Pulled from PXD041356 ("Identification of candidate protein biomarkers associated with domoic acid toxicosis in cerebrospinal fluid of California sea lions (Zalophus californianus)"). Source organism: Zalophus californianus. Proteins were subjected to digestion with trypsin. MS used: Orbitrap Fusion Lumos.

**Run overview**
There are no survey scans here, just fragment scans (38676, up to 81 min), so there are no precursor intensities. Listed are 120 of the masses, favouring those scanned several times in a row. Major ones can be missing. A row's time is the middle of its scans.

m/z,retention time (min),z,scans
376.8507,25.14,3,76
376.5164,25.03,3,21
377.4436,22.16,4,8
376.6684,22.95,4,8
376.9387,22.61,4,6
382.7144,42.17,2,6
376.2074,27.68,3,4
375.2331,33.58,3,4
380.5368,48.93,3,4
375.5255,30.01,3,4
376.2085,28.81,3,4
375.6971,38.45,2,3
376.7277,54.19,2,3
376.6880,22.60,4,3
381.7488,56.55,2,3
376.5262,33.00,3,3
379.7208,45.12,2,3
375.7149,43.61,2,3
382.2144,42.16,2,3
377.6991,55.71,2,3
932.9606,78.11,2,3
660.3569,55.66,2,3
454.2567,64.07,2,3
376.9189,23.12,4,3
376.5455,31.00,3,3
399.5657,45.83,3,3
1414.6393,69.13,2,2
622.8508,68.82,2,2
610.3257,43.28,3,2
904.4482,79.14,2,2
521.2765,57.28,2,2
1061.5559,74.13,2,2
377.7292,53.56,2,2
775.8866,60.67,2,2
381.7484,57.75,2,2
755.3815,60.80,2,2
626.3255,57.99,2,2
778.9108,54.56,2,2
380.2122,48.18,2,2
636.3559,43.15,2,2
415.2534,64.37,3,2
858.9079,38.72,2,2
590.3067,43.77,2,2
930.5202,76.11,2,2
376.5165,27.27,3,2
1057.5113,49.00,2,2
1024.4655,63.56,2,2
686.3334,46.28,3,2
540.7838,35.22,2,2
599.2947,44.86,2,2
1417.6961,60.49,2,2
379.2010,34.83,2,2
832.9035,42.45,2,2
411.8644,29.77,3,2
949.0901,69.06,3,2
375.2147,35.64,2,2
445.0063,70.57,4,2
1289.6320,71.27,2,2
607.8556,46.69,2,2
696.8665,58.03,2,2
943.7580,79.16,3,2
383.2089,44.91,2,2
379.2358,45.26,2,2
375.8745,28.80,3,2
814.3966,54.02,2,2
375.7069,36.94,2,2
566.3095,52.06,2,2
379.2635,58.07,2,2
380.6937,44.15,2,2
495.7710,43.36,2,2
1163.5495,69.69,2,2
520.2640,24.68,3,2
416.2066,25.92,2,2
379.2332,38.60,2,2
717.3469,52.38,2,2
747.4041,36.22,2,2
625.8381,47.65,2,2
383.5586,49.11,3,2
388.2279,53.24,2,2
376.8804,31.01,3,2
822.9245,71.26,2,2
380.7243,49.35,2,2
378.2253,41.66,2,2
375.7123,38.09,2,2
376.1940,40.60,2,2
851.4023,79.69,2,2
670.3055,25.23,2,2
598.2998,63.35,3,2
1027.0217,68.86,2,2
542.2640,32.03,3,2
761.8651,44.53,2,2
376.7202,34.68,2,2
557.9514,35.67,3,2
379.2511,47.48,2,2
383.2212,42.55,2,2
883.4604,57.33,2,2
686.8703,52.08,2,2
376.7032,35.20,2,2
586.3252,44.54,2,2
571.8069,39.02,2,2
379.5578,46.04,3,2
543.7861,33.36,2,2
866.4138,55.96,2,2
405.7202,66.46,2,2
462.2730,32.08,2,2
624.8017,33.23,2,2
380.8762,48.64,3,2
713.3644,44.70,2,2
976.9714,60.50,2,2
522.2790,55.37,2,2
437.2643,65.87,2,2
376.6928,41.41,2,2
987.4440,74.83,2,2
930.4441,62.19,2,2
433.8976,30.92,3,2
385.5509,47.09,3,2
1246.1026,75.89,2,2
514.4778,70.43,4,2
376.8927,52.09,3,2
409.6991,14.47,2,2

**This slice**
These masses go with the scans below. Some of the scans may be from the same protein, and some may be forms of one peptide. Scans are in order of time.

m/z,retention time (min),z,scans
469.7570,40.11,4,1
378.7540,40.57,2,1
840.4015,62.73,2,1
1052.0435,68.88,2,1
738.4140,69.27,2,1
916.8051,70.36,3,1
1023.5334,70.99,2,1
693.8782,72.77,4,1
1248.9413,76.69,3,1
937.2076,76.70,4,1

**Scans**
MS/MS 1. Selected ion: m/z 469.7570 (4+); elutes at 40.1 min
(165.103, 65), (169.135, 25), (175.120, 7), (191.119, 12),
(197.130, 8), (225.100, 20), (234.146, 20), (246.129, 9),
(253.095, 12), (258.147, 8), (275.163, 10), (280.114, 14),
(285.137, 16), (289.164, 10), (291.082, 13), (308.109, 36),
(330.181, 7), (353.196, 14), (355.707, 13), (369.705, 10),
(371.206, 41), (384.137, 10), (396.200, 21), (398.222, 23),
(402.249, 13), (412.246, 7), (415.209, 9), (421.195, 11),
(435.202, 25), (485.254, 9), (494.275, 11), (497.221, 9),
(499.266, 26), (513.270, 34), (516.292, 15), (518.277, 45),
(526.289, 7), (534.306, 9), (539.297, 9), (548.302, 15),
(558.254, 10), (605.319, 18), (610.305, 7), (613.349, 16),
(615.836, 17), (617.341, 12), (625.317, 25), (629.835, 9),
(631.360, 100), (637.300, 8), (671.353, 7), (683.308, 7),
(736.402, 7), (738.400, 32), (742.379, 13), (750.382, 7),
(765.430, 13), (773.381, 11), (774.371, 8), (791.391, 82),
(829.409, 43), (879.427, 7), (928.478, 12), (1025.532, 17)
Fragment matches: 605.319 = y(5)+ | 742.379 = y(6)+ | 829.409 = y(7)+ | 415.209 = y(7)++ | 928.478 = y(8)+ | 1025.532 = y(9)+ | 513.270 = y(9)++ | 494.275 = b(4)+ | 625.317 = b(5)+ | 738.400 = b(6)+ | 369.705 = b(6)++ | 258.147 = y(2)-H2O+ | 671.353 = b(12)-NH3++ | 384.137 = internal DHM | 497.221 = internal DHML | 637.300 = internal PVSHSE
Match: LKDHMLIPVSHSELEK
Probability correct: 99%
Other possibilities: none
Probable second peptide in the scan: FC(+57.02)LFHSK, 2+, precursor 469.73. Ions: 234.146 = y(2)+ | 308.109 = b(2)+ | 371.206 = y(3)+ | 421.195 = b(3)+ | 518.277 = y(4)+ | 631.360 = y(5)+ | 791.391 = y(6)+

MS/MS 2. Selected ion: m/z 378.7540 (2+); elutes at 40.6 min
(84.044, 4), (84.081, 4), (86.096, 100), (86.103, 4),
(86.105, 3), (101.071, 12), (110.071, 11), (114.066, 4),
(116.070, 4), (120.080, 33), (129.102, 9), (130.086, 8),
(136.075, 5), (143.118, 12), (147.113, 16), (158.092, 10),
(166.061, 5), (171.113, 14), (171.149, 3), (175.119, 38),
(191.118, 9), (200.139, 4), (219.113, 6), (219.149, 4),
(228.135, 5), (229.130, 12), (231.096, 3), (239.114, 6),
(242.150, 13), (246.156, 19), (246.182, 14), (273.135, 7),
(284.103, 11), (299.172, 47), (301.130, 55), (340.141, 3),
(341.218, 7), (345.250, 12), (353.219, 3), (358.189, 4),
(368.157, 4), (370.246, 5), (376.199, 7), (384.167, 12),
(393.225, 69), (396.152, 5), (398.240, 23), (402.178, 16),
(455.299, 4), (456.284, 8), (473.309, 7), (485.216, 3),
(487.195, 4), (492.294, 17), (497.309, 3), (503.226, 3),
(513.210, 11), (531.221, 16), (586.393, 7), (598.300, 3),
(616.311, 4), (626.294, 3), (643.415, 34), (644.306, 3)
Fragment matches: 147.113 = y(1)+ | 246.182 = y(2)+ | 345.250 = y(3)+ | 473.309 = y(4)+ | 586.393 = y(5)+ | 643.415 = y(6)+ | 171.113 = b(2)+ | 129.102 = y(1)-H2O+ | 130.086 = y(1)-NH3+ | 455.299 = y(4)-H2O+ | 456.284 = y(4)-NH3+ | 143.118 = a(2)+ | 299.172 = internal GLQ | 341.218 = internal LQV | 398.240 = internal GLQV | 84.044 = immonium Q-NH3 | 84.081 = immonium K-NH3 | 86.096 = immonium L/I | 101.071 = immonium Q
Match: LGLQVVK
Probability correct: 99%
Other possibilities: none
Probable second peptide in the scan: YHTEIVFAR, 3+, precursor 379.20. Ions: 175.119 = y(1)+ | 246.156 = y(2)+ | 301.130 = b(2)+ | 393.225 = y(3)+ | 402.178 = b(3)+ | 492.294 = y(4)+ | 531.221 = b(4)+ | 644.306 = b(5)+

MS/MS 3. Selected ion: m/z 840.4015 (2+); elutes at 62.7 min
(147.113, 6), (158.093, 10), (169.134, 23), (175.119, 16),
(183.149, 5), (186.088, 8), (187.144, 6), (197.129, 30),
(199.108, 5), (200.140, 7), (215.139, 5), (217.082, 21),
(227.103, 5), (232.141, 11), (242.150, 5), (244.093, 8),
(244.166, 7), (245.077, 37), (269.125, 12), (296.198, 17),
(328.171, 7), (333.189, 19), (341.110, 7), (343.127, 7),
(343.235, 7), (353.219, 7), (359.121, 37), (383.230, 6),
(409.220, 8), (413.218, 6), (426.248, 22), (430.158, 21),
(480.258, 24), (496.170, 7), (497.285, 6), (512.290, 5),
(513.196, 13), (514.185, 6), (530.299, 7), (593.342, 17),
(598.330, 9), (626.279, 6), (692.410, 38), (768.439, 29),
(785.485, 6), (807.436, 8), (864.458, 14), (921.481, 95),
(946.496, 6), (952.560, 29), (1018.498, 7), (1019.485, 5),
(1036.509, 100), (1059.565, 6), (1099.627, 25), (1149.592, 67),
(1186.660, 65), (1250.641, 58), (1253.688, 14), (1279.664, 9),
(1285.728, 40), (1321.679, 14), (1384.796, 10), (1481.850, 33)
Fragment matches: 175.119 = y(1)+ | 232.141 = y(2)+ | 333.189 = y(3)+ | 480.258 = y(4)+ | 593.342 = y(5)+ | 692.410 = y(6)+ | 807.436 = y(7)+ | 864.458 = y(8)+ | 921.481 = y(9)+ | 1036.509 = y(10)+ | 1149.592 = y(11)+ | 1250.641 = y(12)+ | 1321.679 = y(13)+ | 245.077 = b(2)+ | 359.121 = b(3)+ | 430.158 = b(4)+ | 158.093 = y(1)-NH3+ | 1018.498 = y(10)-H2O+ | 1019.485 = y(10)-NH3+ | 341.110 = b(3)-H2O+ | 513.196 = b(5)-H2O+ | 626.279 = b(6)-H2O+ | 217.082 = a(2)+ | 186.088 = internal NA | 187.144 = internal TL-CO | 197.129 = internal TL-H2O | 215.139 = internal TL | 244.093 = internal EN
Match: DENATLDGGDVLFTGR
Probability correct: 99%
Other possibilities: none
Probable second peptide in the scan: AKPVVSFIAGLTAPPGR, 2+, precursor 840.99. Ions: 200.140 = b(2)+ | 426.248 = y(4)+ | 497.285 = y(5)+ | 598.330 = y(6)+ | 768.439 = y(8)+ | 952.560 = y(10)+ | 1099.627 = y(11)+ | 1186.660 = y(12)+ | 1285.728 = y(13)+ | 1384.796 = y(14)+ | 1481.850 = y(15)+

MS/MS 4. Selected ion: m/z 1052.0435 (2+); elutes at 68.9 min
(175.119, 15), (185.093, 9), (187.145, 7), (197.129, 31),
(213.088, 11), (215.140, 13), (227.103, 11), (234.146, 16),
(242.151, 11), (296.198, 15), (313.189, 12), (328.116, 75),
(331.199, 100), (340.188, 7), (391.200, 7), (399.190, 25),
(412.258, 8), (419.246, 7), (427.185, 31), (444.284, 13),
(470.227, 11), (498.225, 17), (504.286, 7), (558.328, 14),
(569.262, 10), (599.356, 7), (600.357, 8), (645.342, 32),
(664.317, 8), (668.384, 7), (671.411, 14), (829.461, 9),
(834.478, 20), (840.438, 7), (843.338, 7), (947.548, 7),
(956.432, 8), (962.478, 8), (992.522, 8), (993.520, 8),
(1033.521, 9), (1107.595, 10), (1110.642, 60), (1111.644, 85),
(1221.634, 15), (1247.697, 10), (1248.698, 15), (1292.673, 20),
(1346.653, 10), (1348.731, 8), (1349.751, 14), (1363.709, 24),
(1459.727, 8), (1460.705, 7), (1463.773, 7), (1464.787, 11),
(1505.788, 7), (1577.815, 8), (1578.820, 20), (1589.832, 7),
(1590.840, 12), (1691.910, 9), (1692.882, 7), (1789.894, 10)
Fragment matches: 234.146 = y(2)+ | 331.199 = y(3)+ | 444.284 = y(4)+ | 558.328 = y(5)+ | 671.411 = y(6)+ | 834.478 = y(7)+ | 1107.595 = y(9)+ | 1221.634 = y(10)+ | 1292.673 = y(11)+ | 1363.709 = y(12)+ | 1577.815 = y(14)+ | 1789.894 = y(16)+ | 215.140 = b(2)+ | 313.189 = y(3)-H2O+ | 197.129 = b(2)-H2O+ | 296.198 = b(3)-H2O+ | 187.145 = a(2)+ | 242.151 = internal VAA | 328.116 = internal PDD | 391.200 = internal YLN | 427.185 = internal VPDD | 498.225 = internal PDDVA | 504.286 = internal IYLN | 569.262 = internal PDDVAA
Match: LTVPDDVAANC(+57.02)IYLNIPSK
Probability correct: 99%
Other possibilities: none
Probable second peptide in the scan: VAIQLNDTHPALAIPELMR, 2+, precursor 1051.58. Ions: 175.119 = y(1)+ | 412.258 = b(4)+ | 419.246 = y(3)+ | 645.342 = y(5)+ | 829.461 = y(7)+ | 992.522 = b(9)+ | 1110.642 = y(10)+ | 1247.697 = y(11)+ | 1463.773 = y(13)+

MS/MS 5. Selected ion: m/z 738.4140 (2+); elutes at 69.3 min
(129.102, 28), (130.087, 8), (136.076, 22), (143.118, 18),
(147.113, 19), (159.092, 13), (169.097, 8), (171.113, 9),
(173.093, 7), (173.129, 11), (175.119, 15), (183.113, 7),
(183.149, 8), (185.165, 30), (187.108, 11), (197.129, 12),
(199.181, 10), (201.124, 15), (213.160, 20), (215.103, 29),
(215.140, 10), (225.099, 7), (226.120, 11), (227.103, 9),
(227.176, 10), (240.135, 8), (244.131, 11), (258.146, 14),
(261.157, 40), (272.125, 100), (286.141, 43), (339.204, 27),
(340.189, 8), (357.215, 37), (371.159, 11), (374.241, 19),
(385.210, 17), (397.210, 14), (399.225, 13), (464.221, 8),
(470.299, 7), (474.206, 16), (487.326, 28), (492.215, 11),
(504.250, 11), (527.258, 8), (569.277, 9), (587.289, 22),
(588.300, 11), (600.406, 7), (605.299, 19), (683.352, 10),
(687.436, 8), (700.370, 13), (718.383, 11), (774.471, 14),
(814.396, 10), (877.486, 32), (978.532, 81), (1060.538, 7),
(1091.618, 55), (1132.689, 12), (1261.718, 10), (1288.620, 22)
Fragment matches: 147.113 = y(1)+ | 261.157 = y(2)+ | 374.241 = y(3)+ | 487.326 = y(4)+ | 600.406 = y(5)+ | 687.436 = y(6)+ | 774.471 = y(7)+ | 877.486 = y(8)+ | 978.532 = y(9)+ | 1091.618 = y(10)+ | 1261.718 = y(12)+ | 215.103 = b(2)+ | 272.125 = b(3)+ | 385.210 = b(4)+ | 129.102 = y(1)-H2O+ | 130.087 = y(1)-NH3+ | 357.215 = y(3)-NH3+ | 470.299 = y(4)-NH3+ | 187.108 = a(2)+ | 244.131 = a(3)+ | 143.118 = internal GL-CO | 171.113 = internal GL | 173.129 = internal SI-CO | 183.113 = internal SI-H2O | 197.129 = internal LT-H2O | 199.181 = internal LL-CO | 201.124 = internal SI | 215.140 = internal LT | 227.176 = internal LL | 286.141 = internal DGL | 399.225 = internal DGLL
Match: VDGLLTCSSILINK
Probability correct: 99%
Other possibilities: none

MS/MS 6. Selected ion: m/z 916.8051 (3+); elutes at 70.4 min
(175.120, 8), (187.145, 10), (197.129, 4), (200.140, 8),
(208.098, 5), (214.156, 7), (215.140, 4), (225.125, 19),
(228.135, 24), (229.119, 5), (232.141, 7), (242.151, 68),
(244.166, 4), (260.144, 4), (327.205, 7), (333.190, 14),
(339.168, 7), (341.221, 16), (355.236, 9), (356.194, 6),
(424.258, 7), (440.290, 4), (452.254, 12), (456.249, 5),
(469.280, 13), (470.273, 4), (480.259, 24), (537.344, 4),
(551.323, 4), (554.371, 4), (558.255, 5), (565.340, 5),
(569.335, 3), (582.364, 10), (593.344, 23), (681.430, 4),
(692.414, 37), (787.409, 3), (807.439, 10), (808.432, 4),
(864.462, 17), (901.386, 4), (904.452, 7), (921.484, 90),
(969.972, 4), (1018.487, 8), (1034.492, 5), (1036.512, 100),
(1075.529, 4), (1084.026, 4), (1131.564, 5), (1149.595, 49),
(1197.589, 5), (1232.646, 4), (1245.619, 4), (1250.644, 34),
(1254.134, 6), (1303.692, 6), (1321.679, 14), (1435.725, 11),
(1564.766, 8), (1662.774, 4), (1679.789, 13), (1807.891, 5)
Relative to scan 3, the neutral mass is about 1068.61 Da heavier. The peaks in common include scan 3's y(6)+, y(7)+, y(8)+, y(9)+, y(10)+, y(11)+, y(12)+ and y(13)+.
Fragment matches: 175.120 = y(1)+ | 232.141 = y(2)+ | 333.190 = y(3)+ | 480.259 = y(4)+ | 593.344 = y(5)+ | 692.414 = y(6)+ | 807.439 = y(7)+ | 864.462 = y(8)+ | 921.484 = y(9)+ | 1036.512 = y(10)+ | 1149.595 = y(11)+ | 1250.644 = y(12)+ | 1321.679 = y(13)+ | 1435.725 = y(14)+ | 1564.766 = y(15)+ | 1679.789 = y(16)+ | 1807.891 = y(17)+ | 904.452 = y(17)++ | 969.972 = y(18)++ | 1034.492 = y(19)++ | 1084.026 = y(20)++ | 1197.589 = y(22)++ | 1254.134 = y(23)++ | 242.151 = b(2)+ | 355.236 = b(3)+ | 469.280 = b(4)+ | 582.364 = b(5)+ | 681.430 = b(6)+ | 1662.774 = y(16)-NH3+ | 1245.619 = y(23)-NH3++ | 225.125 = b(2)-NH3+ | 452.254 = b(4)-NH3+ | 565.340 = b(5)-NH3+ | 214.156 = a(2)+ | 554.371 = a(5)+ | 187.145 = internal TL-CO | 197.129 = internal TL-H2O | 200.140 = internal LN-CO | 215.140 = internal TL | 228.135 = internal LN | 229.119 = internal VE | 260.144 = internal MK | 327.205 = internal NLV | 341.221 = internal LNL | 356.194 = internal QLN | 440.290 = internal LNLV | 456.249 = internal NLVE
Match: LQLNLVEMKDENATLDGGDVLFTGR
Probability correct: 99%
Other possibilities: none

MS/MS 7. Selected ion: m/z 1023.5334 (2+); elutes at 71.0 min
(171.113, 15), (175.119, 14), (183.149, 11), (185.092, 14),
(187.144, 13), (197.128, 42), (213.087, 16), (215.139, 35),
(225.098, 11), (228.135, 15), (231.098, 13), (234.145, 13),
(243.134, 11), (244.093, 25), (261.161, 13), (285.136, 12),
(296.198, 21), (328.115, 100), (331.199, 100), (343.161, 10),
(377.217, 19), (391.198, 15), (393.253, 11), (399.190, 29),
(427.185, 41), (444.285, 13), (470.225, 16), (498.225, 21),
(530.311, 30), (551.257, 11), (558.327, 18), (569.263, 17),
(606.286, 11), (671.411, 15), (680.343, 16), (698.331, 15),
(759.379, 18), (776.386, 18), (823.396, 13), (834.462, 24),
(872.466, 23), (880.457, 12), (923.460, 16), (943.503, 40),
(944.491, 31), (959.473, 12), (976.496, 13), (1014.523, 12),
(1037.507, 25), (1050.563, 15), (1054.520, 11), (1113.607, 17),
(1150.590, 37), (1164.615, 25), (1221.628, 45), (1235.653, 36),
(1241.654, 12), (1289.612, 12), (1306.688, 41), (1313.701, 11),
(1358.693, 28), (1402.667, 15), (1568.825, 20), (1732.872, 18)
Compared with scan 4, this peptide measures about 57.02 Da lighter. The peaks in common include scan 4's b(2)+, y(2)+, y(3)+, y(4)+, y(5)+ and y(6)+. Shifted by that mass: scan 4's y(9)+ to 1050.563, y(10)+ to 1164.615, y(11)+ to 1235.653, y(12)+ to 1306.688, y(16)+ to 1732.872.
Fragment matches: 234.145 = y(2)+ | 331.199 = y(3)+ | 444.285 = y(4)+ | 558.327 = y(5)+ | 671.411 = y(6)+ | 1050.563 = y(9)+ | 1164.615 = y(10)+ | 1235.653 = y(11)+ | 1306.688 = y(12)+ | 1732.872 = y(16)+ | 215.139 = b(2)+ | 197.128 = b(2)-H2O+ | 296.198 = b(3)-H2O+ | 393.253 = b(4)-H2O+ | 187.144 = a(2)+ | 1014.523 = p-H2O++ | 328.115 = internal PDD | 391.198 = internal YLN | 427.185 = internal VPDD | 498.225 = internal PDDVA | 569.263 = internal PDDVAA
Match: LTVPDDVAANCIYLNIPSK
Probability correct: 99%
Other possibilities: none

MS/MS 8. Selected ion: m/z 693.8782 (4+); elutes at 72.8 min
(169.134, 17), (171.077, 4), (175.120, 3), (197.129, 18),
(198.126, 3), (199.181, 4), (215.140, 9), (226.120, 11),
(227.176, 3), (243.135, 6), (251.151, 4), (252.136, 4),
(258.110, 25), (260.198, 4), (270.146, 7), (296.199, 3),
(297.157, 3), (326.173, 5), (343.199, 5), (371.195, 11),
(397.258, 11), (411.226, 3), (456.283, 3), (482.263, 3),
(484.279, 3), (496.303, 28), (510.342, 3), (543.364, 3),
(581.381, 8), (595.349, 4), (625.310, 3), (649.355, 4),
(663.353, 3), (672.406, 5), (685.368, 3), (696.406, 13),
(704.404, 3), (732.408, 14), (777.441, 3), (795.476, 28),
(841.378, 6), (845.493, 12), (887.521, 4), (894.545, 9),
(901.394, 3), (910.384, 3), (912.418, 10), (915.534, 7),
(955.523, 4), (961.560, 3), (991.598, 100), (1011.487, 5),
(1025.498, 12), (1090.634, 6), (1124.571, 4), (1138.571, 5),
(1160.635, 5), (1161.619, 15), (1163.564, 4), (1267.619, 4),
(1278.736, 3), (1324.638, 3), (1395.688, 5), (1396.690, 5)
Fragment matches: 260.198 = y(2)+ | 397.258 = y(3)+ | 510.342 = y(4)+ | 581.381 = y(5)+ | 696.406 = y(6)+ | 795.476 = y(7)+ | 894.545 = y(8)+ | 991.598 = y(9)+ | 496.303 = y(9)++ | 1278.736 = y(12)+ | 258.110 = b(3)+ | 371.195 = b(4)+ | 484.279 = b(5)+ | 1324.638 = b(12)+ | 1395.688 = b(13)+ | 343.199 = a(4)+ | 456.283 = a(5)+ | 169.134 = internal VP-CO | 197.129 = internal VP | 199.181 = internal IL-CO | 215.140 = internal EI-CO | 227.176 = internal IL | 243.135 = internal EI | 251.151 = internal LH | 296.199 = internal VPV | 411.226 = internal PVVD | 482.263 = internal PVVDA | 595.349 = internal PVVDAL | 1396.690 = b(13)+ 13C
Match: GAEILADTFKDYAVSTVPVVDALHLK
Probability correct: 99%
Other possibilities: none

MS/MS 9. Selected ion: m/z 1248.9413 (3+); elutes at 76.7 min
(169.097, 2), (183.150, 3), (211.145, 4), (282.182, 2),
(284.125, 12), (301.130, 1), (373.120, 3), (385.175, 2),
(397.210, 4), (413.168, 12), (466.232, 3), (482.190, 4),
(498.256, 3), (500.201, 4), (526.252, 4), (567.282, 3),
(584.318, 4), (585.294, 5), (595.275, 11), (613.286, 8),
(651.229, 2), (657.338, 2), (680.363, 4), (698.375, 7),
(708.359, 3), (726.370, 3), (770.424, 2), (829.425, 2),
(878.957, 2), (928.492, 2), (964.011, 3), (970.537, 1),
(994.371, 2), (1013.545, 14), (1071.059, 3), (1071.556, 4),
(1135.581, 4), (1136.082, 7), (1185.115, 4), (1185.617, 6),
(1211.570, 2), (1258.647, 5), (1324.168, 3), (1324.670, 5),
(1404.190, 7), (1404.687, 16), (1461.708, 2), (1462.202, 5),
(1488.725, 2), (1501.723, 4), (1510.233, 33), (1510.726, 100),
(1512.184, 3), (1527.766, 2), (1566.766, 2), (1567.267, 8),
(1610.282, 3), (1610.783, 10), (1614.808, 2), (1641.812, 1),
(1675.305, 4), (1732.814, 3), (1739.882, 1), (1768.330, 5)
Fragment matches: 584.318 = y(6)+ | 829.425 = y(15)++ | 878.957 = y(16)++ | 928.492 = y(17)++ | 964.011 = y(18)++ | 1013.545 = y(19)++ | 1071.059 = y(20)++ | 1135.581 = y(21)++ | 1185.115 = y(22)++ | 1258.647 = y(23)++ | 1324.168 = y(24)++ | 1404.190 = y(25)++ | 1461.708 = y(26)++ | 1510.233 = y(27)++ | 1566.766 = y(28)++ | 1610.282 = y(29)++ | 211.145 = b(2)+ | 282.182 = b(3)+ | 397.210 = b(4)+ | 526.252 = b(5)+ | 613.286 = b(6)+ | 726.370 = b(7)+ | 1739.882 = y(16)-NH3+ | 1501.723 = y(27)-NH3++ | 595.275 = b(6)-H2O+ | 708.359 = b(7)-H2O+ | 183.150 = a(2)+ | 498.256 = a(5)+ | 585.294 = a(6)+ | 698.375 = a(7)+ | 284.125 = internal PAD | 373.120 = internal PDC(+57.02) | 413.168 = internal PADE | 500.201 = internal PADES | 651.229 = internal PDC(+57.02)MF | 1071.556 = y(20)++ 13C | 1136.082 = y(21)++ 13C | 1185.617 = y(22)++ 13C | 1324.670 = y(24)++ 13C | 1404.687 = y(25)++ 13C | 1462.202 = y(26)++ 13C | 1510.726 = y(27)++ 13C | 1567.267 = y(28)++ 13C | 1610.783 = y(29)++ 13C
Match: LPADESLPDC(+57.02)MFVEDVAVVC(+57.02)EETALITRPGAPSR
Probability correct: 99%
Other possibilities: none

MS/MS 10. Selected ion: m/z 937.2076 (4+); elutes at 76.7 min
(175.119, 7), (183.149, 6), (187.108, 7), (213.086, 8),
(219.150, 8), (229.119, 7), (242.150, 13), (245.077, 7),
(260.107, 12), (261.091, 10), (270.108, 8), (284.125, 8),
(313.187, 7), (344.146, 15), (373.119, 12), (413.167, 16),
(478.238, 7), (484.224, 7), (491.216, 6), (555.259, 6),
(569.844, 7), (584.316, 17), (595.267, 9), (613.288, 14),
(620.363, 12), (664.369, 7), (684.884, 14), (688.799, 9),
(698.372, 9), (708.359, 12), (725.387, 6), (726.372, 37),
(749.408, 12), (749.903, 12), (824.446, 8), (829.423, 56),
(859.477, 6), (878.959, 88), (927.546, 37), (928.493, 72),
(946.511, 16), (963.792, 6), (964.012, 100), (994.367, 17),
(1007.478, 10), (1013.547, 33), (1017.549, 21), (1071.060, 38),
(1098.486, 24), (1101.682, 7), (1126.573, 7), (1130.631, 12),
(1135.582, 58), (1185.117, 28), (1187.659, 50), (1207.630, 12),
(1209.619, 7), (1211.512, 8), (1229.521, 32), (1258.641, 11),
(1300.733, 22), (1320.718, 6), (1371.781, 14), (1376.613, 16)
Fragment matches: 175.119 = y(1)+ | 584.316 = y(6)+ | 569.844 = y(11)++ | 620.363 = y(12)++ | 684.884 = y(13)++ | 749.408 = y(14)++ | 829.423 = y(15)++ | 878.959 = y(16)++ | 928.493 = y(17)++ | 964.012 = y(18)++ | 1013.547 = y(19)++ | 1071.060 = y(20)++ | 1135.582 = y(21)++ | 1185.117 = y(22)++ | 1258.641 = y(23)++ | 613.288 = b(6)+ | 726.372 = b(7)+ | 1098.486 = b(10)+ | 1229.521 = b(11)+ | 824.446 = y(8)-NH3+ | 1126.573 = y(21)-H2O++ | 595.267 = b(6)-H2O+ | 708.359 = b(7)-H2O+ | 1211.512 = b(11)-H2O+ | 183.149 = a(2)+ | 698.372 = a(7)+ | 213.086 = internal PD | 229.119 = internal VE | 245.077 = internal DE | 260.107 = internal VC(+57.02) | 284.125 = internal PAD | 344.146 = internal VED | 373.119 = internal PDC(+57.02) | 413.167 = internal PADE | 491.216 = internal FVED | 749.903 = y(14)++ 13C
Match: LPADESLPDC(+57.02)MFVEDVAVVC(+57.02)EETALITRPGAPSR picked at isotope +1
Probability correct: 98%
Other possibilities: none

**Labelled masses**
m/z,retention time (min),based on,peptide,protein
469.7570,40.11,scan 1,LKDHMLIPVSHSELEK,DDAH1
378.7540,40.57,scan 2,LGLQVVK,DDAH1
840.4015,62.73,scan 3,DENATLDGGDVLFTGR,DDAH1
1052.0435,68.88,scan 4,LTVPDDVAANC(+57.02)IYLNIPSK,DDAH1
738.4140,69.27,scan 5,VDGLLTCSSILINK,DDAH1
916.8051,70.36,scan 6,LQLNLVEMKDENATLDGGDVLFTGR,DDAH1
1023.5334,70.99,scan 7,LTVPDDVAANCIYLNIPSK,DDAH1
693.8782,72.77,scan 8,GAEILADTFKDYAVSTVPVVDALHLK,DDAH1
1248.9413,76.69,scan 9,LPADESLPDC(+57.02)MFVEDVAVVC(+57.02)EETALITRPGAPSR,DDAH1
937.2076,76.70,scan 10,LPADESLPDC(+57.02)MFVEDVAVVC(+57.02)EETALITRPGAPSR picked at isotope +1,DDAH1

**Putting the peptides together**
- Scans 1, 2, 3, 4, 5, 6, 7, 8, 9 and 10: 8 peptides of N(G),N(G)-dimethylarginine dimethylaminohydrolase 1 isoform X1 (DDAH1, A0A6J2B8N5). These scans cover residues 58-98, 112-136, 150-175, 212-230 and 252-281 of its 285 residues.